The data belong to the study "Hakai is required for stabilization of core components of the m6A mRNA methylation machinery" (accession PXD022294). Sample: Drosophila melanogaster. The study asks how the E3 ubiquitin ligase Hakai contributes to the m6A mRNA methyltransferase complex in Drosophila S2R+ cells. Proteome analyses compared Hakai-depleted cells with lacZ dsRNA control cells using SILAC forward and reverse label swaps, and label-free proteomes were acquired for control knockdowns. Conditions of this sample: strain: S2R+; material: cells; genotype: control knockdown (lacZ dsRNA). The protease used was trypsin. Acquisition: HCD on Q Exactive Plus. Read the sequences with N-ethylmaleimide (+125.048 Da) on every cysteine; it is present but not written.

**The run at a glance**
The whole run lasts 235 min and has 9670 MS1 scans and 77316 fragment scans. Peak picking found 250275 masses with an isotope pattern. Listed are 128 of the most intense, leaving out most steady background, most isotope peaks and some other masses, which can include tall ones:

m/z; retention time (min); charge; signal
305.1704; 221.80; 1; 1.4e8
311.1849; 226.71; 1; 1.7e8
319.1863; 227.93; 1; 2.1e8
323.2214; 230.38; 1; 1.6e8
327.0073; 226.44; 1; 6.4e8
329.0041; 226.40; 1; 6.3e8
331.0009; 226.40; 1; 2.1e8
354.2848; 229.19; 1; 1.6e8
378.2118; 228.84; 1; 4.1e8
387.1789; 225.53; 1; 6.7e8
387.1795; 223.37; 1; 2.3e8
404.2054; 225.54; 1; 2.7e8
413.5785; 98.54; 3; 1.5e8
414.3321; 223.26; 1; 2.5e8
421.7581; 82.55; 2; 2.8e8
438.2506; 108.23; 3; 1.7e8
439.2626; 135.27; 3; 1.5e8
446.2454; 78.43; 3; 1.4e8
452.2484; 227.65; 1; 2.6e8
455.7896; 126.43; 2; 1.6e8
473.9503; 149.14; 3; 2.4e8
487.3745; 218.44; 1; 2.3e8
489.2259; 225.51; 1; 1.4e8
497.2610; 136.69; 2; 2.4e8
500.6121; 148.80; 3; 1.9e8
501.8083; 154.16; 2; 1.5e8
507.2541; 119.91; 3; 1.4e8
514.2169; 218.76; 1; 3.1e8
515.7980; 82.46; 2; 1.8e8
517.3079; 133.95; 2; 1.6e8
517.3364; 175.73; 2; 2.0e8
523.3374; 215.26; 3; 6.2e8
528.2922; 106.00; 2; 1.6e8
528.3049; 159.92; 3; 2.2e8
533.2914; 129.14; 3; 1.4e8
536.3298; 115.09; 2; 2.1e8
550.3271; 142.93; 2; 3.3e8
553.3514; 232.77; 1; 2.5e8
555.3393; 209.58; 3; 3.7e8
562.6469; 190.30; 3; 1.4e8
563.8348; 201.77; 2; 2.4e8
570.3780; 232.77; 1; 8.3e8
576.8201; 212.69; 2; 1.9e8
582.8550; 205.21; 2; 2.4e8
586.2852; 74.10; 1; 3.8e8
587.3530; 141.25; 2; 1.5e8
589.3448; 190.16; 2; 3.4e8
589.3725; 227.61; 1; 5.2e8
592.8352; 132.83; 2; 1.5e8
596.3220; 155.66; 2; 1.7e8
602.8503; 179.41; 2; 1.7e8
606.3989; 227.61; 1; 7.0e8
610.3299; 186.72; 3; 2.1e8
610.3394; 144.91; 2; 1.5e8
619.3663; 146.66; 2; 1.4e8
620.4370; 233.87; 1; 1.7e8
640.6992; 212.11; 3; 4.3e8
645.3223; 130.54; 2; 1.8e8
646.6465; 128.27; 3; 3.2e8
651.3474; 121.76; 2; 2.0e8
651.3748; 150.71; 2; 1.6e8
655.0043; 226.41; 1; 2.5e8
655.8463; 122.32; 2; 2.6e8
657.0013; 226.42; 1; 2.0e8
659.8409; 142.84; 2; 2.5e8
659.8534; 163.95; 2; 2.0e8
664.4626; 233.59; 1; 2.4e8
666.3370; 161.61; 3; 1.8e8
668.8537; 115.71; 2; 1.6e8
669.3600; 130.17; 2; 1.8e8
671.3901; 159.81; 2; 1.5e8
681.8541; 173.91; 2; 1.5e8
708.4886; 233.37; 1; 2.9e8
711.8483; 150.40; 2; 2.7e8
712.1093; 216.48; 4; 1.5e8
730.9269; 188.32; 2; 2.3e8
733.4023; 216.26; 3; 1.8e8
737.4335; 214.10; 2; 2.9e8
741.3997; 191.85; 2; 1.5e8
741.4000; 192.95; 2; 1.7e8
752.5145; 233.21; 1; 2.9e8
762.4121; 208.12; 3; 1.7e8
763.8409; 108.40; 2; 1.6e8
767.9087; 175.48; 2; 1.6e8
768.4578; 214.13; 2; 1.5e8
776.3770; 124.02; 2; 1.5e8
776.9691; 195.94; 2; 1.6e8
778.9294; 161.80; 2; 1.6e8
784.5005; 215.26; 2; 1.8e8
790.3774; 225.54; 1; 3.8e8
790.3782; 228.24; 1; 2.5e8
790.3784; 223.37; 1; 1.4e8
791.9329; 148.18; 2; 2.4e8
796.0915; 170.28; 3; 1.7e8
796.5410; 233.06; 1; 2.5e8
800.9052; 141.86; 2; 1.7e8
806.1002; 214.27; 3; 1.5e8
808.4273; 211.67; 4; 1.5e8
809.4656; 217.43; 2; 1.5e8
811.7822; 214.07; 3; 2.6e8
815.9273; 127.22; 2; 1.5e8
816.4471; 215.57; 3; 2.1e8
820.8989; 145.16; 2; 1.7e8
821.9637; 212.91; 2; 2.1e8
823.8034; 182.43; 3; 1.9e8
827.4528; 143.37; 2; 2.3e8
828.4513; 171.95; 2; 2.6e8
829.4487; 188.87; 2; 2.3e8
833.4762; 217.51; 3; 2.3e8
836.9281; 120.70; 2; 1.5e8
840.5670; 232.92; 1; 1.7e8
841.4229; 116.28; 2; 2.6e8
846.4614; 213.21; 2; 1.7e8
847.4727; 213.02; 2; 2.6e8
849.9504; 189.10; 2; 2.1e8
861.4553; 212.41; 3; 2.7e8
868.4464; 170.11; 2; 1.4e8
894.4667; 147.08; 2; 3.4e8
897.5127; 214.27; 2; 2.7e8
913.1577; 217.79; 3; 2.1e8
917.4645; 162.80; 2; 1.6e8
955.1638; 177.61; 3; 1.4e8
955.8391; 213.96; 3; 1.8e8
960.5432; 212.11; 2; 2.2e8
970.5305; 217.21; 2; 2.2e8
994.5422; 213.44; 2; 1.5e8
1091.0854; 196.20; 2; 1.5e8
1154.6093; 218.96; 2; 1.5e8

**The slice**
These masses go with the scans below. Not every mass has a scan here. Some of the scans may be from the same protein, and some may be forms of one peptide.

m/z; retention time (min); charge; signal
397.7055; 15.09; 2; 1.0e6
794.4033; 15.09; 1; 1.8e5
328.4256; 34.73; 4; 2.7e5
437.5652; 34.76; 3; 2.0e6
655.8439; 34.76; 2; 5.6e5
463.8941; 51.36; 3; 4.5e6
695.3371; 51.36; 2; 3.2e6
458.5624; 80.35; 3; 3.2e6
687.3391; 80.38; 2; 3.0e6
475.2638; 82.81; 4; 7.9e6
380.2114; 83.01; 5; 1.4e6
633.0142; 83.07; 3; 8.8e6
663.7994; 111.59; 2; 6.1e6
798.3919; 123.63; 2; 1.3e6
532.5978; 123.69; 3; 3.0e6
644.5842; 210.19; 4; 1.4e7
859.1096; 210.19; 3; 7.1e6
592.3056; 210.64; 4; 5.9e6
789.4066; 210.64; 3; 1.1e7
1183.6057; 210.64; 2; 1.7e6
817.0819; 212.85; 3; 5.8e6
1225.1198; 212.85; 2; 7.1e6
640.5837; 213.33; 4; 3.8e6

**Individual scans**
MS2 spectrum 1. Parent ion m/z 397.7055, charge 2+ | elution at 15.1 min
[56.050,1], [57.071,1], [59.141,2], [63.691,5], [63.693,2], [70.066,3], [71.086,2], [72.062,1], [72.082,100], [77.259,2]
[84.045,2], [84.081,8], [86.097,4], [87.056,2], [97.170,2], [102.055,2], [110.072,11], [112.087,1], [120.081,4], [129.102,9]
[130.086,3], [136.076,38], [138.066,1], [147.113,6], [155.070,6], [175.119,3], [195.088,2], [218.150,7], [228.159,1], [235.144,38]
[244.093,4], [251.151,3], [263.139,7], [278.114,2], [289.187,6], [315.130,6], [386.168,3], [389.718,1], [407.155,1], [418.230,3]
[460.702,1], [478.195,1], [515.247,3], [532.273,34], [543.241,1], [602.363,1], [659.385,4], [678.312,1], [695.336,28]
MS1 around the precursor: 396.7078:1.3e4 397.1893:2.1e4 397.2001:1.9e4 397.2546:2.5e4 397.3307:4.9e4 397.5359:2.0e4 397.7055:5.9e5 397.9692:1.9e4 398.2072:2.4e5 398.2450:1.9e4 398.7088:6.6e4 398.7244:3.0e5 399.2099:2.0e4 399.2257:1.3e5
Interpretation: VYNEAAK, 0.99
Fragment annotation:
[56.050,1] ?, [57.071,1] ?, [59.141,2] ?, [63.691,5] ?, [63.693,2] ?, [70.066,3] ?, [71.086,2] ?, [72.062,1] ?, [72.082,100] immonium V, [77.259,2] ?
[84.045,2] immonium E-H2O, [84.081,8] immonium K-NH3, [86.097,4] ?, [87.056,2] immonium N, [97.170,2] ?, [102.055,2] immonium E, [110.072,11] ?, [112.087,1] ?, [120.081,4] ?, [129.102,9] y1-H2O+
[130.086,3] y1-NH3+, [136.076,38] immonium Y, [138.066,1] ?, [147.113,6] y1+, [155.070,6] ?, [175.119,3] ?, [195.088,2] ?, [218.150,7] y2+, [228.159,1] ?, [235.144,38] a2+
[244.093,4] int. NE, [251.151,3] ?, [263.139,7] b2+, [278.114,2] int. YN, [289.187,6] y3+, [315.130,6] int. NEA, [386.168,3] int. NEAA, [389.718,1] ?, [407.155,1] int. YNE, [418.230,3] y4+
[460.702,1] ?, [478.195,1] int. YNEA, [515.247,3] y5-NH3+, [532.273,34] y5+, [543.241,1] ?, [602.363,1] ?, [659.385,4] ?, [678.312,1] y6-NH3+, [695.336,28] y6+

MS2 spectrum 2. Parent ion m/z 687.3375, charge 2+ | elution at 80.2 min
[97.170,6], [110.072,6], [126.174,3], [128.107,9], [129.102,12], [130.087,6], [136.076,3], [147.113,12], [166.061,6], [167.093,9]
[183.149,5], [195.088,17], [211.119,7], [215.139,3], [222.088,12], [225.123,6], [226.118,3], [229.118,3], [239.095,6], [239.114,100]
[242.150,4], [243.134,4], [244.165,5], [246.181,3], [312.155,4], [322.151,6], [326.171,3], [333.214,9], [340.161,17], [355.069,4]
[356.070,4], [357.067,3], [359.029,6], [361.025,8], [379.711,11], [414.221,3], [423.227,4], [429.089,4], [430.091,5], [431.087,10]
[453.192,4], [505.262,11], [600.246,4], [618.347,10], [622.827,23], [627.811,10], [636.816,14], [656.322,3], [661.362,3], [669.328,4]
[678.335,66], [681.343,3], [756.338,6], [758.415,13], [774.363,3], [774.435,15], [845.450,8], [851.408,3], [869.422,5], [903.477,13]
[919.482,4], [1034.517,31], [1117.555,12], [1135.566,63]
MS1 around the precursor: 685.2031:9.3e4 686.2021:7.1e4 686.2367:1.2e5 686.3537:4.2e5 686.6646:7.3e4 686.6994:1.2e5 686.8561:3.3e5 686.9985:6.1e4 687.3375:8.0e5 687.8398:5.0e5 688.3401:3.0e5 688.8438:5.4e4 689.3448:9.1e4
Interpretation: THTMEGVIGDSVK, 0.99
Fragment annotation:
[97.170,6] ?, [110.072,6] immonium H, [126.174,3] ?, [128.107,9] ?, [129.102,12] y1-H2O+, [130.087,6] y1-NH3+, [136.076,3] ?, [147.113,12] y1+, [166.061,6] ?, [167.093,9] ?
[183.149,5] ?, [195.088,17] ?, [211.119,7] a2+, [215.139,3] ?, [222.088,12] ?, [225.123,6] ?, [226.118,3] ?, [229.118,3] ?, [239.095,6] ?, [239.114,100] b2+
[242.150,4] ?, [243.134,4] ?, [244.165,5] ?, [246.181,3] y2+, [312.155,4] ?, [322.151,6] b3-H2O+, [326.171,3] ?, [333.214,9] y3+, [340.161,17] b3+, [355.069,4] ?
[356.070,4] ?, [357.067,3] ?, [359.029,6] ?, [361.025,8] ?, [379.711,11] ?, [414.221,3] ?, [423.227,4] ?, [429.089,4] ?, [430.091,5] ?, [431.087,10] ?
[453.192,4] b4-H2O+, [505.262,11] y5+, [600.246,4] b5+, [618.347,10] y6+, [622.827,23] ?, [627.811,10] y12-H2O++, [636.816,14] y12++, [656.322,3] ?, [661.362,3] ?, [669.328,4] ?
[678.335,66] precursor-H2O++, [681.343,3] ?, [756.338,6] b7+, [758.415,13] ?, [774.363,3] ?, [774.435,15] y8+, [845.450,8] ?, [851.408,3] b8-H2O+, [869.422,5] b8+, [903.477,13] y9+
[919.482,4] ?, [1034.517,31] y10+, [1117.555,12] y11-H2O+, [1135.566,63] y11+

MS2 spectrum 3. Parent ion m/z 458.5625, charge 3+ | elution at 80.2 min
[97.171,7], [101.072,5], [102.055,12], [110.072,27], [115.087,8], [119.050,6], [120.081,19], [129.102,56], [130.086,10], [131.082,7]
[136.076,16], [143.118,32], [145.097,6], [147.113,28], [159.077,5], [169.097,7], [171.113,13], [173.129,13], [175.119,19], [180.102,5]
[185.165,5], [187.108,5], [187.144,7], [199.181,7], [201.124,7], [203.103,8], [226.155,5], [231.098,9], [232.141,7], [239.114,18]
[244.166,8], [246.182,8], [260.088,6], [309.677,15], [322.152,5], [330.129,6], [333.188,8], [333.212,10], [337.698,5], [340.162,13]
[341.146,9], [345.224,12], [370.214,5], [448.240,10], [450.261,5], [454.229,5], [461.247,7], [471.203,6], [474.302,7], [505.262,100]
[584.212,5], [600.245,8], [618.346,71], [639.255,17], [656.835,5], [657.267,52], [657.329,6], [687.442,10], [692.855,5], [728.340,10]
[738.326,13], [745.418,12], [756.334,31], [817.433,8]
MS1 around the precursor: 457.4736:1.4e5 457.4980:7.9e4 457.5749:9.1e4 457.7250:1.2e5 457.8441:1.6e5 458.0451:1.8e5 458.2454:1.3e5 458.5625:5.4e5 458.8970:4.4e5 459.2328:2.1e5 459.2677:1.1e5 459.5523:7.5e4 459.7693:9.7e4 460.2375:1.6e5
Same neutral mass as scan 2, in a different charge state and at about the same time. The peaks in common include that scan's b3+, b5+, b7+, y1+, y2+, y3+, y5+ and y6+.
Interpretation: THTMEGVIGDSVK, 0.99
Fragment annotation:
[97.171,7] ?, [101.072,5] ?, [102.055,12] immonium E, [110.072,27] immonium H, [115.087,8] ?, [119.050,6] ?, [120.081,19] ?, [129.102,56] y1-H2O+, [130.086,10] y1-NH3+, [131.082,7] ?
[136.076,16] ?, [143.118,32] int. IG-CO, [145.097,6] ?, [147.113,28] y1+, [159.077,5] ?, [169.097,7] int. SV-H2O, [171.113,13] int. IG, [173.129,13] ?, [175.119,19] ?, [180.102,5] ?
[185.165,5] ?, [187.108,5] int. SV, [187.144,7] ?, [199.181,7] ?, [201.124,7] ?, [203.103,8] ?, [226.155,5] ?, [231.098,9] ?, [232.141,7] ?, [239.114,18] b2+
[244.166,8] ?, [246.182,8] y2+, [260.088,6] int. GDS, [309.677,15] y6++, [322.152,5] b3-H2O+, [330.129,6] ?, [333.188,8] ?, [333.212,10] y3+, [337.698,5] ?, [340.162,13] b3+
[341.146,9] ?, [345.224,12] ?, [370.214,5] ?, [448.240,10] y4+, [450.261,5] ?, [454.229,5] ?, [461.247,7] ?, [471.203,6] b4+, [474.302,7] ?, [505.262,100] y5+
[584.212,5] ?, [600.245,8] b5+, [618.346,71] y6+, [639.255,17] b6-H2O+, [656.835,5] ?, [657.267,52] b6+, [657.329,6] ?, [687.442,10] ?, [692.855,5] ?, [728.340,10] a7+
[738.326,13] b7-H2O+, [745.418,12] ?, [756.334,31] b7+, [817.433,8] ?

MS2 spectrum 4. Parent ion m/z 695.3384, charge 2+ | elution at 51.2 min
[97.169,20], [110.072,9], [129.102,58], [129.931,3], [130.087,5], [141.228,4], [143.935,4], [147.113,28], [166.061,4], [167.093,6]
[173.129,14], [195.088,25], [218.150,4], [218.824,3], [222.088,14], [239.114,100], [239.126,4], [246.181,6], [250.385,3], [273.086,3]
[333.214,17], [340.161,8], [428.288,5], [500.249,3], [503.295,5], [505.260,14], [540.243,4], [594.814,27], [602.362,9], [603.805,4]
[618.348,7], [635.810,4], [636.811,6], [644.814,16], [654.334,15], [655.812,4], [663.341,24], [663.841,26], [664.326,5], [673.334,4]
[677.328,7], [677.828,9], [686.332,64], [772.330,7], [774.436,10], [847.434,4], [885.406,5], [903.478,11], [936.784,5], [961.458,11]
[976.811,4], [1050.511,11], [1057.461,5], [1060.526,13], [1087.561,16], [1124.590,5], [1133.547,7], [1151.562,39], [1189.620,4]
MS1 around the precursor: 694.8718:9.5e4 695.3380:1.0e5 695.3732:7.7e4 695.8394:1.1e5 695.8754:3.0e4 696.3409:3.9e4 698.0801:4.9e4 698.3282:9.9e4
Compared with scan 3, the neutral mass is about 16.00 Da heavier. Shared peaks include scan 3's b2+, b3+, y1+, y2+, y3+, y5+ and y6+. Moved by the same mass: scan 3's b7+ to 772.330.
Interpretation: THTM[Oxidation]EGVIGDSVK, 0.99
Fragment annotation:
[97.169,20] ?, [110.072,9] immonium H, [129.102,58] y1-H2O+, [129.931,3] ?, [130.087,5] y1-NH3+, [141.228,4] ?, [143.935,4] ?, [147.113,28] y1+, [166.061,4] ?, [167.093,6] ?
[173.129,14] ?, [195.088,25] ?, [218.150,4] ?, [218.824,3] ?, [222.088,14] ?, [239.114,100] b2+, [239.126,4] ?, [246.181,6] y2+, [250.385,3] ?, [273.086,3] ?
[333.214,17] y3+, [340.161,8] b3+, [428.288,5] ?, [500.249,3] ?, [503.295,5] ?, [505.260,14] y5+, [540.243,4] ?, [594.814,27] ?, [602.362,9] ?, [603.805,4] ?
[618.348,7] y6+, [635.810,4] y12-H2O++, [636.811,6] ?, [644.814,16] y12++, [654.334,15] ?, [655.812,4] ?, [663.341,24] precursor-CH4SO++, [663.841,26] precursor-CH4SO++ isotope, [664.326,5] ?, [673.334,4] ?
[677.328,7] ?, [677.828,9] ?, [686.332,64] precursor-H2O++, [772.330,7] b7+, [774.436,10] y8+, [847.434,4] ?, [885.406,5] b8+, [903.478,11] y9+, [936.784,5] ?, [961.458,11] ?
[976.811,4] ?, [1050.511,11] y10+, [1057.461,5] b10+, [1060.526,13] ?, [1087.561,16] y11-CH4SO+, [1124.590,5] ?, [1133.547,7] y11-H2O+, [1151.562,39] y11+, [1189.620,4] ?

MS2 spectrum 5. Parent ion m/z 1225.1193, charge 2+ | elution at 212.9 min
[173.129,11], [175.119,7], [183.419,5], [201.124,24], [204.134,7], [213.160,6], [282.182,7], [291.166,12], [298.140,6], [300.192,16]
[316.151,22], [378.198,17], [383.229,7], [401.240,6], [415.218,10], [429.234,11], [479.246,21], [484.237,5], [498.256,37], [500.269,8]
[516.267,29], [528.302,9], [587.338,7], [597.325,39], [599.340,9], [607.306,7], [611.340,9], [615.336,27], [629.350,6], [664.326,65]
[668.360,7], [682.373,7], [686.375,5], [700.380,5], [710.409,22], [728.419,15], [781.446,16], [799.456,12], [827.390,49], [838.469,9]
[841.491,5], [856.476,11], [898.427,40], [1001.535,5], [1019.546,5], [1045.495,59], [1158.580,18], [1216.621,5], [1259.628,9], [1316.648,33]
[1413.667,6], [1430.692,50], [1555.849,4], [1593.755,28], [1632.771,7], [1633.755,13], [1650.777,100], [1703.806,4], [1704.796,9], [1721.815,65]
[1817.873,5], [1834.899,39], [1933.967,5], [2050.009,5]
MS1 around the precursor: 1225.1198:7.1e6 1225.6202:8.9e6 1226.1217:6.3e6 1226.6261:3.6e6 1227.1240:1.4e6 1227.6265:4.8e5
Interpretation: SIVTDVLAGYNGTIFAYGQTSSGK, 0.99
Fragment annotation:
[173.129,11] a2+, [175.119,7] ?, [183.419,5] ?, [201.124,24] b2+, [204.134,7] y2+, [213.160,6] int. IV, [282.182,7] b3-H2O+, [291.166,12] y3+, [298.140,6] int. VTD-H2O, [300.192,16] b3+
[316.151,22] int. VTD, [378.198,17] y4+, [383.229,7] b4-H2O+, [401.240,6] b4+, [415.218,10] int. VTDV, [429.234,11] int. IVTD, [479.246,21] y5+, [484.237,5] ?, [498.256,37] b5-H2O+, [500.269,8] ?
[516.267,29] b5+, [528.302,9] ?, [587.338,7] a6+, [597.325,39] b6-H2O+, [599.340,9] ?, [607.306,7] y6+, [611.340,9] ?, [615.336,27] b6+, [629.350,6] ?, [664.326,65] y7+
[668.360,7] ?, [682.373,7] ?, [686.375,5] ?, [700.380,5] ?, [710.409,22] b7-H2O+, [728.419,15] b7+, [781.446,16] b8-H2O+, [799.456,12] b8+, [827.390,49] y8+, [838.469,9] b9-H2O+
[841.491,5] ?, [856.476,11] b9+, [898.427,40] y9+, [1001.535,5] b10-H2O+, [1019.546,5] b10+, [1045.495,59] y10+, [1158.580,18] y11+, [1216.621,5] ?, [1259.628,9] y12+, [1316.648,33] y13+
[1413.667,6] y14-NH3+, [1430.692,50] y14+, [1555.849,4] ?, [1593.755,28] y15+, [1632.771,7] y16-H2O+, [1633.755,13] y16-NH3+, [1650.777,100] y16+, [1703.806,4] y17-H2O+, [1704.796,9] y17-NH3+, [1721.815,65] y17+
[1817.873,5] y18-NH3+, [1834.899,39] y18+, [1933.967,5] y19+, [2050.009,5] ?

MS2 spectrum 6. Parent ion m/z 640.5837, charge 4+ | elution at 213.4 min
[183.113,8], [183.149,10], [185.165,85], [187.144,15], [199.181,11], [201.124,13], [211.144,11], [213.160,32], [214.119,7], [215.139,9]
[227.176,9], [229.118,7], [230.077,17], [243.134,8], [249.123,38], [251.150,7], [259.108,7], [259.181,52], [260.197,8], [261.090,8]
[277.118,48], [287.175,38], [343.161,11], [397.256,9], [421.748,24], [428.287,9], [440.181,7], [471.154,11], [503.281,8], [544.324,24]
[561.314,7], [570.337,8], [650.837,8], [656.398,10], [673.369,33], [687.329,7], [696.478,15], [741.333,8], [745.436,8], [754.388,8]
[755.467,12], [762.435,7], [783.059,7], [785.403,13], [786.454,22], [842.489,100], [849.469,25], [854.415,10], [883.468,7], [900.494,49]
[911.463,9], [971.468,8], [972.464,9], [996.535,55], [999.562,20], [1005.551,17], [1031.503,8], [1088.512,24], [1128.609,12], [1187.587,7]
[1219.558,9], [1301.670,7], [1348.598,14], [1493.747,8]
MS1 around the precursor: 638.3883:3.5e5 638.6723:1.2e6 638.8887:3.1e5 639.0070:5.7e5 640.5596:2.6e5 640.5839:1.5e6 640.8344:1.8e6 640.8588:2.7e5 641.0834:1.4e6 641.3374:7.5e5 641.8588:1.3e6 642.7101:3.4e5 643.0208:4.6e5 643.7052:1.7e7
Interpretation: IVNDIFNHIYAMEVNLEFHIK, 0.99
Fragment annotation:
[183.113,8] ?, [183.149,10] ?, [185.165,85] a2+, [187.144,15] ?, [199.181,11] ?, [201.124,13] ?, [211.144,11] ?, [213.160,32] b2+, [214.119,7] ?, [215.139,9] ?
[227.176,9] ?, [229.118,7] ?, [230.077,17] ?, [243.134,8] ?, [249.123,38] ?, [251.150,7] ?, [259.108,7] ?, [259.181,52] ?, [260.197,8] y2+, [261.090,8] ?
[277.118,48] ?, [287.175,38] ?, [343.161,11] int. NDI, [397.256,9] y3+, [421.748,24] ?, [428.287,9] ?, [440.181,7] ?, [471.154,11] ?, [503.281,8] ?, [544.324,24] y4+
[561.314,7] ?, [570.337,8] ?, [650.837,8] b11++, [656.398,10] ?, [673.369,33] y5+, [687.329,7] ?, [696.478,15] ?, [741.333,8] ?, [745.436,8] ?, [754.388,8] ?
[755.467,12] ?, [762.435,7] ?, [783.059,7] y19+++, [785.403,13] ?, [786.454,22] y6+, [842.489,100] ?, [849.469,25] ?, [854.415,10] ?, [883.468,7] y7-NH3+, [900.494,49] y7+
[911.463,9] ?, [971.468,8] ?, [972.464,9] ?, [996.535,55] ?, [999.562,20] y8+, [1005.551,17] ?, [1031.503,8] ?, [1088.512,24] ?, [1128.609,12] y9+, [1187.587,7] ?
[1219.558,9] ?, [1301.670,7] ?, [1348.598,14] ?, [1493.747,8] y12+

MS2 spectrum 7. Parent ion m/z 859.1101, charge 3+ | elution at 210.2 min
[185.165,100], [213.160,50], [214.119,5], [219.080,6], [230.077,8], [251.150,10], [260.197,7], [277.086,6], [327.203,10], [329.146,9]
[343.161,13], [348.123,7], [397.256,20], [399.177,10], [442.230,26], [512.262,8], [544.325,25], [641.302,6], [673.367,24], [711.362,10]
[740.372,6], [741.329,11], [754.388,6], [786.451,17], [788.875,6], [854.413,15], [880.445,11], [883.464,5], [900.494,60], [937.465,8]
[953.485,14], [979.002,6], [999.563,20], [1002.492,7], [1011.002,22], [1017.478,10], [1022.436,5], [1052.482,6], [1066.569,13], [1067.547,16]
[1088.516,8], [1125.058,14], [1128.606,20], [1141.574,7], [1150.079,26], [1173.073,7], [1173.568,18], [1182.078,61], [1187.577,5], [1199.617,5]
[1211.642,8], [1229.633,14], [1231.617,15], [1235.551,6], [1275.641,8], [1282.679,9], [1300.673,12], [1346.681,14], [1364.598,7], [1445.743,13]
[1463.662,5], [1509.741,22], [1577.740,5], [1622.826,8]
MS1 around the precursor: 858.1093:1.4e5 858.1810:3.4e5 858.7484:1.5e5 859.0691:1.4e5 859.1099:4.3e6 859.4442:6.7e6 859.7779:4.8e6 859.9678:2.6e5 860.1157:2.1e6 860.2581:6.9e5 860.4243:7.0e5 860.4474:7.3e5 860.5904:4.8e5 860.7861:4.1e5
Compared with scan 6, this peptide measures about 16.00 Da heavier. Shared peaks include that scan's y2+, y3+, y4+, y5+, y6+, y7+, y8+ and y9+. Shifted by that mass: that scan's y12+ to 1509.741.
Interpretation: IVNDIFNHIYAM[Oxidation]EVNLEFHIK, 0.90
Fragment annotation:
[185.165,100] a2+, [213.160,50] b2+, [214.119,5] int. VN, [219.080,6] int. AM[Oxidation], [230.077,8] int. ND, [251.150,10] int. HI, [260.197,7] y2+, [277.086,6] int. M[Oxidation]E, [327.203,10] b3+, [329.146,9] int. VND
[343.161,13] int. NDI, [348.123,7] int. AM[Oxidation]E, [397.256,20] y3+, [399.177,10] int. FNH, [442.230,26] b4+, [512.262,8] int. IFNH, [544.325,25] y4+, [641.302,6] ?, [673.367,24] y5+, [711.362,10] ?
[740.372,6] ?, [741.329,11] ?, [754.388,6] ?, [786.451,17] y6+, [788.875,6] b13++, [854.413,15] ?, [880.445,11] y14++, [883.464,5] y7-NH3+, [900.494,60] y7+, [937.465,8] y15++
[953.485,14] b8+, [979.002,6] y16-CH4SO++, [999.563,20] y8+, [1002.492,7] y16-NH3++, [1011.002,22] y16++, [1017.478,10] ?, [1022.436,5] ?, [1052.482,6] ?, [1066.569,13] b9+, [1067.547,16] y17++
[1088.516,8] ?, [1125.058,14] y18++, [1128.606,20] y9+, [1141.574,7] ?, [1150.079,26] y19-CH4SO++, [1173.073,7] y19-H2O++, [1173.568,18] y19-NH3++, [1182.078,61] y19++, [1187.577,5] ?, [1199.617,5] y20-CH4SO++
[1211.642,8] y10-CH4SO+, [1229.633,14] b10+, [1231.617,15] y20++, [1235.551,6] ?, [1275.641,8] y10+, [1282.679,9] y11-CH4SO+, [1300.673,12] b11+, [1346.681,14] y11+, [1364.598,7] ?, [1445.743,13] y12-CH4SO+
[1463.662,5] ?, [1509.741,22] y12+, [1577.740,5] ?, [1622.826,8] y13+

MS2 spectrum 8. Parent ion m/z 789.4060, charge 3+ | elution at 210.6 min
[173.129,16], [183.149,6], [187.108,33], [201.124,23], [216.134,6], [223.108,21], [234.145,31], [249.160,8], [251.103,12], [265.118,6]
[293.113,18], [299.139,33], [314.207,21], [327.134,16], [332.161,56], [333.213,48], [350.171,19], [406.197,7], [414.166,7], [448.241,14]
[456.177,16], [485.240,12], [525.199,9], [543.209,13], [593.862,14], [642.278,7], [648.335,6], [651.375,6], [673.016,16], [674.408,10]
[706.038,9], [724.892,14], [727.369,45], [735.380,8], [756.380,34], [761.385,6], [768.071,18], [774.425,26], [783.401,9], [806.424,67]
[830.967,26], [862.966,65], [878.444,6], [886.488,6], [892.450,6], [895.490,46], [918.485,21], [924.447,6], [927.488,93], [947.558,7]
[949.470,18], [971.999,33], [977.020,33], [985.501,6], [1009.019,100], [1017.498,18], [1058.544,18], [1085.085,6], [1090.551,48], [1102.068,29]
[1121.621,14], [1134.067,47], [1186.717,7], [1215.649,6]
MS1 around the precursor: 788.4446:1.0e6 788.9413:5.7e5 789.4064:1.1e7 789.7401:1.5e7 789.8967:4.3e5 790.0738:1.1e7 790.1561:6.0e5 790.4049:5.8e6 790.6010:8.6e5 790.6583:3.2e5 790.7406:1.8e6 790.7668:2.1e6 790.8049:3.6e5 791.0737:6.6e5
Interpretation: VSYYEIYM[Oxidation]DKIRDLLDVSK, 0.99
Fragment annotation:
[173.129,16] ?, [183.149,6] ?, [187.108,33] b2+, [201.124,23] ?, [216.134,6] y2-H2O+, [223.108,21] int. SY-CO, [234.145,31] y2+, [249.160,8] ?, [251.103,12] int. SY, [265.118,6] int. YE-CO
[293.113,18] int. YE, [299.139,33] int. YY-CO, [314.207,21] ?, [327.134,16] int. YY, [332.161,56] b3-H2O+, [333.213,48] y3+, [350.171,19] b3+, [406.197,7] int. YEI, [414.166,7] int. SYY, [448.241,14] y4+
[456.177,16] int. YYE, [485.240,12] ?, [525.199,9] ?, [543.209,13] int. SYYE, [593.862,14] y10++, [642.278,7] b5+, [648.335,6] ?, [651.375,6] y11++, [673.016,16] y16+++, [674.408,10] y6+
[706.038,9] ?, [724.892,14] y12++, [727.369,45] y17+++, [735.380,8] ?, [756.380,34] y18+++, [761.385,6] ?, [768.071,18] precursor-CH4SO+++, [774.425,26] y13-CH4SO++, [783.401,9] precursor-H2O+++, [806.424,67] y13++
[830.967,26] y14-CH4SO++, [862.966,65] y14++, [878.444,6] ?, [886.488,6] ?, [892.450,6] ?, [895.490,46] y15-CH4SO++, [918.485,21] y15-H2O++, [924.447,6] ?, [927.488,93] y15++, [947.558,7] ?
[949.470,18] ?, [971.999,33] ?, [977.020,33] y16-CH4SO++, [985.501,6] ?, [1009.019,100] y16++, [1017.498,18] b16++, [1058.544,18] ?, [1085.085,6] ?, [1090.551,48] y17++, [1102.068,29] y18-CH4SO++
[1121.621,14] ?, [1134.067,47] y18++, [1186.717,7] y10+, [1215.649,6] ?

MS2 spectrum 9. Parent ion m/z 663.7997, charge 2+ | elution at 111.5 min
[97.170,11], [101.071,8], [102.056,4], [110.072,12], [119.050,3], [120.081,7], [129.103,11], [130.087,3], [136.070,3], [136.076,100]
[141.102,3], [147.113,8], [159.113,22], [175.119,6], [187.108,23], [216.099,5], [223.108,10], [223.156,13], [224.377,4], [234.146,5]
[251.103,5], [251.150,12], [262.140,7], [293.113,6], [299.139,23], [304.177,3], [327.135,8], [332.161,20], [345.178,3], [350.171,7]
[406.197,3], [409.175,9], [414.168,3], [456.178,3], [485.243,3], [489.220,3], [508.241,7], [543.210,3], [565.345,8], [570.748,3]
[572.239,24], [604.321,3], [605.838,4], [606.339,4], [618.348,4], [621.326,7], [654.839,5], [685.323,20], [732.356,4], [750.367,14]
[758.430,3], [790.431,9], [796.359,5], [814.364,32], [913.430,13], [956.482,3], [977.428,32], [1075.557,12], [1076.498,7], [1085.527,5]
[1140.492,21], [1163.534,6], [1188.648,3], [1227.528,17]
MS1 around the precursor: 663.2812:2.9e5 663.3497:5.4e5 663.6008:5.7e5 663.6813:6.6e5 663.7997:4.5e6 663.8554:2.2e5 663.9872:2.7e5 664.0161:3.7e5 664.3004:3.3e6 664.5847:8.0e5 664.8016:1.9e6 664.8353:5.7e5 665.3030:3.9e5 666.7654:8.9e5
Against scan 8, the neutral mass is about 1039.61 Da lighter. Recurring here: that scan's b2+ and b3+. Shifted by that mass, divided by the ion's charge: that scan's y16++ to 489.220 (y7++ here), y17++ to 570.748 (y8++ here).
Interpretation: VSYYEIYM[Oxidation]DK, 0.99
Fragment annotation:
[97.170,11] ?, [101.071,8] ?, [102.056,4] immonium E, [110.072,12] ?, [119.050,3] ?, [120.081,7] ?, [129.103,11] y1-H2O+, [130.087,3] y1-NH3+, [136.070,3] ?, [136.076,100] immonium Y
[141.102,3] ?, [147.113,8] y1+, [159.113,22] a2+, [175.119,6] ?, [187.108,23] b2+, [216.099,5] ?, [223.108,10] int. SY-CO, [223.156,13] ?, [224.377,4] ?, [234.146,5] ?
[251.103,5] int. SY, [251.150,12] ?, [262.140,7] y2+, [293.113,6] int. YE, [299.139,23] int. YY-CO, [304.177,3] ?, [327.135,8] int. YY, [332.161,20] b3-H2O+, [345.178,3] y3-CH4SO+, [350.171,7] b3+
[406.197,3] int. YEI, [409.175,9] y3+, [414.168,3] int. SYY, [456.178,3] int. YYE, [485.243,3] ?, [489.220,3] y7++, [508.241,7] y4-CH4SO+, [543.210,3] int. SYYE, [565.345,8] ?, [570.748,3] y8++
[572.239,24] y4+, [604.321,3] ?, [605.838,4] ?, [606.339,4] ?, [618.348,4] ?, [621.326,7] y5-CH4SO+, [654.839,5] ?, [685.323,20] y5+, [732.356,4] ?, [750.367,14] y6-CH4SO+
[758.430,3] ?, [790.431,9] ?, [796.359,5] y6-H2O+, [814.364,32] y6+, [913.430,13] y7-CH4SO+, [956.482,3] ?, [977.428,32] y7+, [1075.557,12] ?, [1076.498,7] y8-CH4SO+, [1085.527,5] ?
[1140.492,21] y8+, [1163.534,6] ?, [1188.648,3] ?, [1227.528,17] y9+

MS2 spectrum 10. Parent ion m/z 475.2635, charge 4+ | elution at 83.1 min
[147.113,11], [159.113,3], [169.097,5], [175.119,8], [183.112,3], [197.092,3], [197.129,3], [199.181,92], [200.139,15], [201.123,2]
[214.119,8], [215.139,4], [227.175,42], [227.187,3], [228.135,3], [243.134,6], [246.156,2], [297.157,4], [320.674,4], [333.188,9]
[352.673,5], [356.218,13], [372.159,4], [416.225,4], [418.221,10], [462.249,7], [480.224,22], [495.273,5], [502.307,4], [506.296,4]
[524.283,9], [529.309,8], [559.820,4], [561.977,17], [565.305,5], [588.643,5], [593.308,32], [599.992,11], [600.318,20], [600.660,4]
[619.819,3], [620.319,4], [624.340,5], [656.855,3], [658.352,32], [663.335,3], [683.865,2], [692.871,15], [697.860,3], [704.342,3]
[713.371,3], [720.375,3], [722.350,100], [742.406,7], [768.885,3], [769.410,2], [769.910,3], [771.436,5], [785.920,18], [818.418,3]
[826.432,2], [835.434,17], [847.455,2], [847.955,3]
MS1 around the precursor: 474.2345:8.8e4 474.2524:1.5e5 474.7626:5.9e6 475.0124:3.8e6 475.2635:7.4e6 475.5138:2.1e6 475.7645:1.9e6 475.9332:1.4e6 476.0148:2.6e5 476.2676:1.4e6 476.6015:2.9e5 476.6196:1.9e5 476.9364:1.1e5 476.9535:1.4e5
Interpretation: VNLSVHEDKNRVPYVK at M+1, 0.99
Fragment annotation:
[147.113,11] y1+, [159.113,3] ?, [169.097,5] ?, [175.119,8] ?, [183.112,3] ?, [197.092,3] b2-NH3+, [197.129,3] ?, [199.181,92] ?, [200.139,15] ?, [201.123,2] ?
[214.119,8] b2+, [215.139,4] ?, [227.175,42] ?, [227.187,3] ?, [228.135,3] ?, [243.134,6] ?, [246.156,2] ?, [297.157,4] ?, [320.674,4] ?, [333.188,9] ?
[352.673,5] ?, [356.218,13] ?, [372.159,4] ?, [416.225,4] ?, [418.221,10] ?, [462.249,7] y11+++, [480.224,22] ?, [495.273,5] y12+++, [502.307,4] y8++, [506.296,4] y4+
[524.283,9] y13+++, [529.309,8] ?, [559.820,4] y9++, [561.977,17] y14+++, [565.305,5] ?, [588.643,5] ?, [593.308,32] ?, [599.992,11] y15+++, [600.318,20] ?, [600.660,4] ?
[619.819,3] ?, [620.319,4] ?, [624.340,5] y10++, [656.855,3] ?, [658.352,32] ?, [663.335,3] ?, [683.865,2] y11-H2O++, [692.871,15] y11++, [697.860,3] ?, [704.342,3] ?
[713.371,3] ?, [720.375,3] ?, [722.350,100] ?, [742.406,7] y12++, [768.885,3] ?, [769.410,2] ?, [769.910,3] ?, [771.436,5] ?, [785.920,18] y13++, [818.418,3] ?
[826.432,2] b14++, [835.434,17] ?, [847.455,2] ?, [847.955,3] ?

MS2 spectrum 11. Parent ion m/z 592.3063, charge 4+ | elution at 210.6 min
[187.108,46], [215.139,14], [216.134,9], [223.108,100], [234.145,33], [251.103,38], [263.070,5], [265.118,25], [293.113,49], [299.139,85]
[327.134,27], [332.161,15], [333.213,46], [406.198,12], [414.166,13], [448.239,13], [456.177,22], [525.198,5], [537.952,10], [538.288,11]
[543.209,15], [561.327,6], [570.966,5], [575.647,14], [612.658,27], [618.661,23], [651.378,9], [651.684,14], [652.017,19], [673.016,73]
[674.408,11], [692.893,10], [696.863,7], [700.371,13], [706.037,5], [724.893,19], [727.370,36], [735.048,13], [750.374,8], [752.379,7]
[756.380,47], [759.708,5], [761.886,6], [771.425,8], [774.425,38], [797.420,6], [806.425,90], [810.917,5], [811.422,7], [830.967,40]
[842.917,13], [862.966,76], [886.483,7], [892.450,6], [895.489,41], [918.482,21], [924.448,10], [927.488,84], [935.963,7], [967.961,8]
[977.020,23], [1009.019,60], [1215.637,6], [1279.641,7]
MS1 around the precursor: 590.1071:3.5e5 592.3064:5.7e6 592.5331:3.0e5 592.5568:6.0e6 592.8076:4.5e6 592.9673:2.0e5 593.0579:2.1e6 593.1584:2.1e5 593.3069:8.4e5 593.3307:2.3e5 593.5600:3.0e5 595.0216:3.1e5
Same neutral mass as scan 8, at another charge and at about the same time. The peaks in common include that scan's y12++, y13++, y14++, y15++, y16++, y16+++, y17+++ and y18+++.
Interpretation: VSYYEIYM[Oxidation]DKIRDLLDVSK, 0.99
Fragment annotation:
[187.108,46] b2+, [215.139,14] ?, [216.134,9] y2-H2O+, [223.108,100] int. SY-CO, [234.145,33] y2+, [251.103,38] int. SY, [263.070,5] int. M[Oxidation]D, [265.118,25] int. YE-CO, [293.113,49] int. YE, [299.139,85] int. YY-CO
[327.134,27] int. YY, [332.161,15] b3-H2O+, [333.213,46] y3+, [406.198,12] int. YEI, [414.166,13] int. SYY, [448.239,13] y4+, [456.177,22] int. YYE, [525.198,5] ?, [537.952,10] y13+++, [538.288,11] y13+++ isotope
[543.209,15] int. SYYE, [561.327,6] y5+, [570.966,5] ?, [575.647,14] y14+++, [612.658,27] ?, [618.661,23] y15+++, [651.378,9] y11++, [651.684,14] ?, [652.017,19] ?, [673.016,73] y16+++
[674.408,11] y6+, [692.893,10] y12-CH4SO++, [696.863,7] ?, [700.371,13] ?, [706.037,5] ?, [724.893,19] y12++, [727.370,36] y17+++, [735.048,13] ?, [750.374,8] ?, [752.379,7] ?
[756.380,47] y18+++, [759.708,5] ?, [761.886,6] ?, [771.425,8] y7-H2O+, [774.425,38] y13-CH4SO++, [797.420,6] y13-H2O++, [806.425,90] y13++, [810.917,5] ?, [811.422,7] ?, [830.967,40] y14-CH4SO++
[842.917,13] ?, [862.966,76] y14++, [886.483,7] ?, [892.450,6] ?, [895.489,41] y15-CH4SO++, [918.482,21] y15-H2O++, [924.448,10] ?, [927.488,84] y15++, [935.963,7] ?, [967.961,8] ?
[977.020,23] y16-CH4SO++, [1009.019,60] y16++, [1215.637,6] ?, [1279.641,7] ?

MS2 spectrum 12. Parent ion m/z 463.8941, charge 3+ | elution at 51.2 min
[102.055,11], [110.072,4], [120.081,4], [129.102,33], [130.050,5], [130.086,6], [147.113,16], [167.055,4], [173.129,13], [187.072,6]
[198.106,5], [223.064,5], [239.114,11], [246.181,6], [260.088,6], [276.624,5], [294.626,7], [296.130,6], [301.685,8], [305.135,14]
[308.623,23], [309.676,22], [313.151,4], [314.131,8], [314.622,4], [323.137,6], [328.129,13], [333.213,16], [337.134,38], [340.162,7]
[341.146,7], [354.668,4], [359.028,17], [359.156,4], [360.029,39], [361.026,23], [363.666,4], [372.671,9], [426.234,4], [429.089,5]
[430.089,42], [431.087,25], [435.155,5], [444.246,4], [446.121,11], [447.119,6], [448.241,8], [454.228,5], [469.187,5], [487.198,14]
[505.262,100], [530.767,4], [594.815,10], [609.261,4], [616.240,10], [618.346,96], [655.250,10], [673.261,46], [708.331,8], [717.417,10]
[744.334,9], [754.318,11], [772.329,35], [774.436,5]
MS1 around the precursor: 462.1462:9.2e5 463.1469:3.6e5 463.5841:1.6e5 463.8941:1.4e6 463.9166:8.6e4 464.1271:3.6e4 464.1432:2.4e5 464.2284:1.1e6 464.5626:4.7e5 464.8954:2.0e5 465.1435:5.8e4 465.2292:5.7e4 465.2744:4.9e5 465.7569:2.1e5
Same neutral mass as scan 4, at another charge and at about the same time. The peaks in common include scan 4's b3+, b7+, y1+, y2+, y3+, y5+, y6+ and y8+.
Interpretation: THTM[Oxidation]EGVIGDSVK, 0.99
Fragment annotation:
[102.055,11] immonium E, [110.072,4] immonium H, [120.081,4] ?, [129.102,33] y1-H2O+, [130.050,5] ?, [130.086,6] y1-NH3+, [147.113,16] y1+, [167.055,4] ?, [173.129,13] ?, [187.072,6] int. EG
[198.106,5] ?, [223.064,5] ?, [239.114,11] b2+, [246.181,6] y2+, [260.088,6] int. GDS, [276.624,5] ?, [294.626,7] ?, [296.130,6] ?, [301.685,8] ?, [305.135,14] ?
[308.623,23] b5++, [309.676,22] y6++, [313.151,4] ?, [314.131,8] ?, [314.622,4] ?, [323.137,6] ?, [328.129,13] b6-H2O++, [333.213,16] y3+, [337.134,38] b6++, [340.162,7] b3+
[341.146,7] ?, [354.668,4] ?, [359.028,17] ?, [359.156,4] int. GDSV, [360.029,39] ?, [361.026,23] ?, [363.666,4] ?, [372.671,9] ?, [426.234,4] ?, [429.089,5] ?
[430.089,42] ?, [431.087,25] ?, [435.155,5] int. TM[Oxidation]EG, [444.246,4] ?, [446.121,11] ?, [447.119,6] ?, [448.241,8] y4+, [454.228,5] ?, [469.187,5] b4-H2O+, [487.198,14] b4+
[505.262,100] y5+, [530.767,4] ?, [594.815,10] ?, [609.261,4] b6-CH4SO+, [616.240,10] b5+, [618.346,96] y6+, [655.250,10] b6-H2O+, [673.261,46] b6+, [708.331,8] b7-CH4SO+, [717.417,10] y7+
[744.334,9] a7+, [754.318,11] b7-H2O+, [772.329,35] b7+, [774.436,5] y8+

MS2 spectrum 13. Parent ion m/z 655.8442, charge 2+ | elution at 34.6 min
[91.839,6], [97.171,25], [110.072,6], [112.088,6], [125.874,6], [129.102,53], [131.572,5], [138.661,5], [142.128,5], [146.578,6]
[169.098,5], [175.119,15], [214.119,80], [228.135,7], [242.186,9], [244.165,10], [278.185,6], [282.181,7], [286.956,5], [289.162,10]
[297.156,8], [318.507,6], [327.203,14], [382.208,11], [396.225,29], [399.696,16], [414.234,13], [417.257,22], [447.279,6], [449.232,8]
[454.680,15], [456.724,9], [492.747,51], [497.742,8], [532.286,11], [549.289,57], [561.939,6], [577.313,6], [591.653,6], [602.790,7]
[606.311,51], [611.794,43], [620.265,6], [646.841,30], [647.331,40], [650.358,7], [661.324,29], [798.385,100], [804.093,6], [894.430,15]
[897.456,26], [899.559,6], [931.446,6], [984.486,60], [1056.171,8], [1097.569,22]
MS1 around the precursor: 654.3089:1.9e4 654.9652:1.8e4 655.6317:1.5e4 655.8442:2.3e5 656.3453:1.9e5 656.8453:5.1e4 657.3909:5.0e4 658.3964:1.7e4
Interpretation: VNLSVHEDKNR, 0.99
Fragment annotation:
[91.839,6] ?, [97.171,25] ?, [110.072,6] immonium H, [112.088,6] immonium R-NH3, [125.874,6] ?, [129.102,53] ?, [131.572,5] ?, [138.661,5] ?, [142.128,5] ?, [146.578,6] ?
[169.098,5] ?, [175.119,15] y1+, [214.119,80] b2+, [228.135,7] int. NL, [242.186,9] ?, [244.165,10] ?, [278.185,6] ?, [282.181,7] ?, [286.956,5] ?, [289.162,10] y2+
[297.156,8] ?, [318.507,6] ?, [327.203,14] b3+, [382.208,11] ?, [396.225,29] b4-H2O+, [399.696,16] y6++, [414.234,13] b4+, [417.257,22] y3+, [447.279,6] ?, [449.232,8] y7++
[454.680,15] ?, [456.724,9] ?, [492.747,51] y8++, [497.742,8] ?, [532.286,11] y4+, [549.289,57] y9++, [561.939,6] ?, [577.313,6] ?, [591.653,6] ?, [602.790,7] ?
[606.311,51] y10++, [611.794,43] ?, [620.265,6] ?, [646.841,30] precursor-H2O++, [647.331,40] precursor-NH3++, [650.358,7] b6+, [661.324,29] y5+, [798.385,100] y6+, [804.093,6] ?, [894.430,15] b8+
[897.456,26] y7+, [899.559,6] ?, [931.446,6] ?, [984.486,60] y8+, [1056.171,8] ?, [1097.569,22] y9+

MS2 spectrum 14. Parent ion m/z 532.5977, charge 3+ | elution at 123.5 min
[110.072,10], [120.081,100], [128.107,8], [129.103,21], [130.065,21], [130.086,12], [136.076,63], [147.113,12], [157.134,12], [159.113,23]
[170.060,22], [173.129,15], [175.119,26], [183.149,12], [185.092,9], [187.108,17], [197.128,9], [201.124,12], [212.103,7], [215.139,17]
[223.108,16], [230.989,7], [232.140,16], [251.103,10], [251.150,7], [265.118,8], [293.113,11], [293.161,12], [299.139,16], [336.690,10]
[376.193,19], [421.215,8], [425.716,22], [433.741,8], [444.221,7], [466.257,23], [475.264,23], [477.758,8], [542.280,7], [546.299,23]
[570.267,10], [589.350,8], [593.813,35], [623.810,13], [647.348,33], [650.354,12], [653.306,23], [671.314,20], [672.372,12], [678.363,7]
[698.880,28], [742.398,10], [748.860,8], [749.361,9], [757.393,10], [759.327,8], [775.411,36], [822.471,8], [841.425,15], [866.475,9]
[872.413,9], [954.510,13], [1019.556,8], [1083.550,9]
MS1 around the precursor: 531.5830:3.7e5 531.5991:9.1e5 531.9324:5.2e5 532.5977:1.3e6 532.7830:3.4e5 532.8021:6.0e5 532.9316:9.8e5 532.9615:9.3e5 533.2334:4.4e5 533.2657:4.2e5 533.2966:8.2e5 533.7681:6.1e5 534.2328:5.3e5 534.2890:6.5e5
Against scan 9, this peptide measures about 269.19 Da heavier. Recurring here: scan 9's b2+. Shifted by that mass, divided by the ion's charge: scan 9's y3+ to 678.363 (y5+ here), y4+ to 841.425 (y6+ here), y5+ to 954.510 (y7+ here), y6+ to 1083.550 (y8+ here), y7++ to 623.810 (y9++ here).
Interpretation: VSYYEIYM[Oxidation]DKIR, 0.99
Fragment annotation:
[110.072,10] ?, [120.081,100] ?, [128.107,8] ?, [129.103,21] ?, [130.065,21] ?, [130.086,12] ?, [136.076,63] immonium Y, [147.113,12] ?, [157.134,12] ?, [159.113,23] a2+
[170.060,22] ?, [173.129,15] ?, [175.119,26] y1+, [183.149,12] ?, [185.092,9] ?, [187.108,17] b2+, [197.128,9] ?, [201.124,12] ?, [212.103,7] ?, [215.139,17] ?
[223.108,16] ?, [230.989,7] ?, [232.140,16] ?, [251.103,10] ?, [251.150,7] ?, [265.118,8] ?, [293.113,11] ?, [293.161,12] ?, [299.139,16] ?, [336.690,10] ?
[376.193,19] ?, [421.215,8] y6++, [425.716,22] ?, [433.741,8] ?, [444.221,7] ?, [466.257,23] ?, [475.264,23] ?, [477.758,8] y7++, [542.280,7] y8++, [546.299,23] ?
[570.267,10] ?, [589.350,8] ?, [593.813,35] ?, [623.810,13] y9++, [647.348,33] ?, [650.354,12] ?, [653.306,23] ?, [671.314,20] ?, [672.372,12] ?, [678.363,7] y5+
[698.880,28] ?, [742.398,10] ?, [748.860,8] y11++, [749.361,9] y11++ isotope, [757.393,10] ?, [759.327,8] ?, [775.411,36] ?, [822.471,8] ?, [841.425,15] y6+, [866.475,9] ?
[872.413,9] ?, [954.510,13] y7+, [1019.556,8] y8-CH4SO+, [1083.550,9] y8+

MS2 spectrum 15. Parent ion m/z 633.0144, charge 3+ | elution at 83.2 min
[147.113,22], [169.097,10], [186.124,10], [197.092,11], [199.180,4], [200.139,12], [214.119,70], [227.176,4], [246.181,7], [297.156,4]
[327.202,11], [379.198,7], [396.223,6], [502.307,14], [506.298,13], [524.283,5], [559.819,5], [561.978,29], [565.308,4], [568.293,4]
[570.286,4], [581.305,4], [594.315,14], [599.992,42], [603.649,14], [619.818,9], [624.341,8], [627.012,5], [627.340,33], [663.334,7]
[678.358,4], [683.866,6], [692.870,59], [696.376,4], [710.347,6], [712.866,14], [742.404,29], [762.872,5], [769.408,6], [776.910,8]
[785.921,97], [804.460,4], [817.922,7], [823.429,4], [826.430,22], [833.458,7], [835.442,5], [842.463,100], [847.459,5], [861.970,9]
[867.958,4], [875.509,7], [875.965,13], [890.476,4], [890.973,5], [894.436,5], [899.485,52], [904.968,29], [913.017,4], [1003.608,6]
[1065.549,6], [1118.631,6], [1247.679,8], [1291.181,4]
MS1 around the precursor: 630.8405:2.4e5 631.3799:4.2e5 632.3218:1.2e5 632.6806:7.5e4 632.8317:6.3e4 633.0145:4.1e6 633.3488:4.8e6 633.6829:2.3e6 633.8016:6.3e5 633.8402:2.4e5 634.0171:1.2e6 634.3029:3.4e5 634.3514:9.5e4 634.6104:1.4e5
Against scan 13, the neutral mass is about 586.35 Da heavier. Shared peaks include scan 13's b2+, b3+ and b8+. Moved by the same mass, divided by the ion's charge: that scan's y2+ to 875.509 (y7+ here), y3+ to 1003.608 (y8+ here), y4+ to 1118.631 (y9+ here), y5+ to 1247.679 (y10+ here), y6++ to 692.870 (y11++ here).
Interpretation: VNLSVHEDKNRVPYVK, 0.99
Fragment annotation:
[147.113,22] y1+, [169.097,10] ?, [186.124,10] a2+, [197.092,11] b2-NH3+, [199.180,4] ?, [200.139,12] ?, [214.119,70] b2+, [227.176,4] ?, [246.181,7] y2+, [297.156,4] ?
[327.202,11] b3+, [379.198,7] ?, [396.223,6] b4-H2O+, [502.307,14] y8++, [506.298,13] y4+, [524.283,5] y13+++, [559.819,5] y9++, [561.978,29] y14+++, [565.308,4] ?, [568.293,4] ?
[570.286,4] ?, [581.305,4] ?, [594.315,14] ?, [599.992,42] y15+++, [603.649,14] ?, [619.818,9] ?, [624.341,8] y10++, [627.012,5] precursor-H2O+++, [627.340,33] precursor-NH3+++, [663.334,7] ?
[678.358,4] ?, [683.866,6] y11-H2O++, [692.870,59] y11++, [696.376,4] b12++, [710.347,6] ?, [712.866,14] ?, [742.404,29] y12++, [762.872,5] ?, [769.408,6] ?, [776.910,8] y13-H2O++
[785.921,97] y13++, [804.460,4] ?, [817.922,7] b14-NH3++, [823.429,4] ?, [826.430,22] b14++, [833.458,7] y14-H2O++, [835.442,5] ?, [842.463,100] y14++, [847.459,5] ?, [861.970,9] ?
[867.958,4] ?, [875.509,7] y7+, [875.965,13] b15++, [890.476,4] y15-H2O++, [890.973,5] y15-NH3++, [894.436,5] b8+, [899.485,52] y15++, [904.968,29] ?, [913.017,4] ?, [1003.608,6] y8+
[1065.549,6] ?, [1118.631,6] y9+, [1247.679,8] y10+, [1291.181,4] ?

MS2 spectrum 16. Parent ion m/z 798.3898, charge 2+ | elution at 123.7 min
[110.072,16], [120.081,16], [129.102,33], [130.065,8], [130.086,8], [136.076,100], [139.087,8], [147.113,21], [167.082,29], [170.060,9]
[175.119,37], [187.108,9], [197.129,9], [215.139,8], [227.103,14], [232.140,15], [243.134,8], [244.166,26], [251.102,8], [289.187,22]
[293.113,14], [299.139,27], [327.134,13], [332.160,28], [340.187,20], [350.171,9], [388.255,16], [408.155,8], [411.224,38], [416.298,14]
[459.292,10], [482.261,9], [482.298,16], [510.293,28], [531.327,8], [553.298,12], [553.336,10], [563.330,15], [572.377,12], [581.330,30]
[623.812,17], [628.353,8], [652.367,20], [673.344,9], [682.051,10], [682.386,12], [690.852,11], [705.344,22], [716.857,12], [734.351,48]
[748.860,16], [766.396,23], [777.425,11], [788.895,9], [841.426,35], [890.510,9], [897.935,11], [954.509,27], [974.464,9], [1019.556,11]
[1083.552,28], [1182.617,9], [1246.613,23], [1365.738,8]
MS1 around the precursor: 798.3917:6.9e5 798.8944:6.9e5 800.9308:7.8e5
The same neutral mass as scan 14, at another charge and at about the same time. Recurring here: scan 14's b2+, y1+, y6+, y7+, y8+, y9++ and y11++.
Interpretation: VSYYEIYM[Oxidation]DKIR, 0.99
Fragment annotation:
[110.072,16] ?, [120.081,16] ?, [129.102,33] ?, [130.065,8] ?, [130.086,8] ?, [136.076,100] immonium Y, [139.087,8] ?, [147.113,21] ?, [167.082,29] ?, [170.060,9] ?
[175.119,37] y1+, [187.108,9] b2+, [197.129,9] ?, [215.139,8] ?, [227.103,14] ?, [232.140,15] ?, [243.134,8] ?, [244.166,26] ?, [251.102,8] ?, [289.187,22] ?
[293.113,14] ?, [299.139,27] ?, [327.134,13] ?, [332.160,28] b3-H2O+, [340.187,20] ?, [350.171,9] b3+, [388.255,16] ?, [408.155,8] ?, [411.224,38] ?, [416.298,14] y3+
[459.292,10] ?, [482.261,9] ?, [482.298,16] ?, [510.293,28] ?, [531.327,8] y4+, [553.298,12] ?, [553.336,10] ?, [563.330,15] ?, [572.377,12] ?, [581.330,30] ?
[623.812,17] y9++, [628.353,8] ?, [652.367,20] ?, [673.344,9] y10-CH4SO++, [682.051,10] ?, [682.386,12] ?, [690.852,11] ?, [705.344,22] y10++, [716.857,12] y11-CH4SO++, [734.351,48] ?
[748.860,16] y11++, [766.396,23] precursor-CH4SO++, [777.425,11] y6-CH4SO+, [788.895,9] ?, [841.426,35] y6+, [890.510,9] y7-CH4SO+, [897.935,11] ?, [954.509,27] y7+, [974.464,9] ?, [1019.556,11] y8-CH4SO+
[1083.552,28] y8+, [1182.617,9] y9-CH4SO+, [1246.613,23] y9+, [1365.738,8] ?

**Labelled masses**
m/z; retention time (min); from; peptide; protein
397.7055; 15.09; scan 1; VYNEAAK; Khc
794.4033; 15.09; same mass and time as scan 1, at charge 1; VYNEAAK; Khc
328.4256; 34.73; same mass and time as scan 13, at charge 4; VNLSVHEDKNR; Khc
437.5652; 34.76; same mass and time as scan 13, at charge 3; VNLSVHEDKNR; Khc
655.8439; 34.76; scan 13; VNLSVHEDKNR; Khc
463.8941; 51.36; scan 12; THTM[Oxidation]EGVIGDSVK; Khc
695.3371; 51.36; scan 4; THTM[Oxidation]EGVIGDSVK; Khc
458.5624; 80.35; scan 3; THTMEGVIGDSVK; Khc
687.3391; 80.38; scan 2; THTMEGVIGDSVK; Khc
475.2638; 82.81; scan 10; VNLSVHEDKNRVPYVK at M+1; Khc
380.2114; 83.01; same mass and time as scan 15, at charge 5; VNLSVHEDKNRVPYVK; Khc
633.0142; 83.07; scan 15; VNLSVHEDKNRVPYVK; Khc
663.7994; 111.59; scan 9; VSYYEIYM[Oxidation]DK; Khc
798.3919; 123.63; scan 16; VSYYEIYM[Oxidation]DKIR; Khc
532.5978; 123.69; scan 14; VSYYEIYM[Oxidation]DKIR; Khc
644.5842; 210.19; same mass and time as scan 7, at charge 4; IVNDIFNHIYAM[Oxidation]EVNLEFHIK; Khc
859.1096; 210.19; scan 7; IVNDIFNHIYAM[Oxidation]EVNLEFHIK; Khc
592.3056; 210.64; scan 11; VSYYEIYM[Oxidation]DKIRDLLDVSK; Khc
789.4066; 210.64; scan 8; VSYYEIYM[Oxidation]DKIRDLLDVSK; Khc
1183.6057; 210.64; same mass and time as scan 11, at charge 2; VSYYEIYM[Oxidation]DKIRDLLDVSK; Khc
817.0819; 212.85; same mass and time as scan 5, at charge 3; SIVTDVLAGYNGTIFAYGQTSSGK; Khc
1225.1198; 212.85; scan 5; SIVTDVLAGYNGTIFAYGQTSSGK; Khc
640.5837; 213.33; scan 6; IVNDIFNHIYAMEVNLEFHIK; Khc

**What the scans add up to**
- Scans 1, 2, 3, 4, 5, 6, 7, 8, 9, 10, 11, 12, 13, 14, 15 and 16: 9 peptides of Kinesin heavy chain (Khc, P17210). These scans cover residues 68-111 and 118-173 of its 975 residues.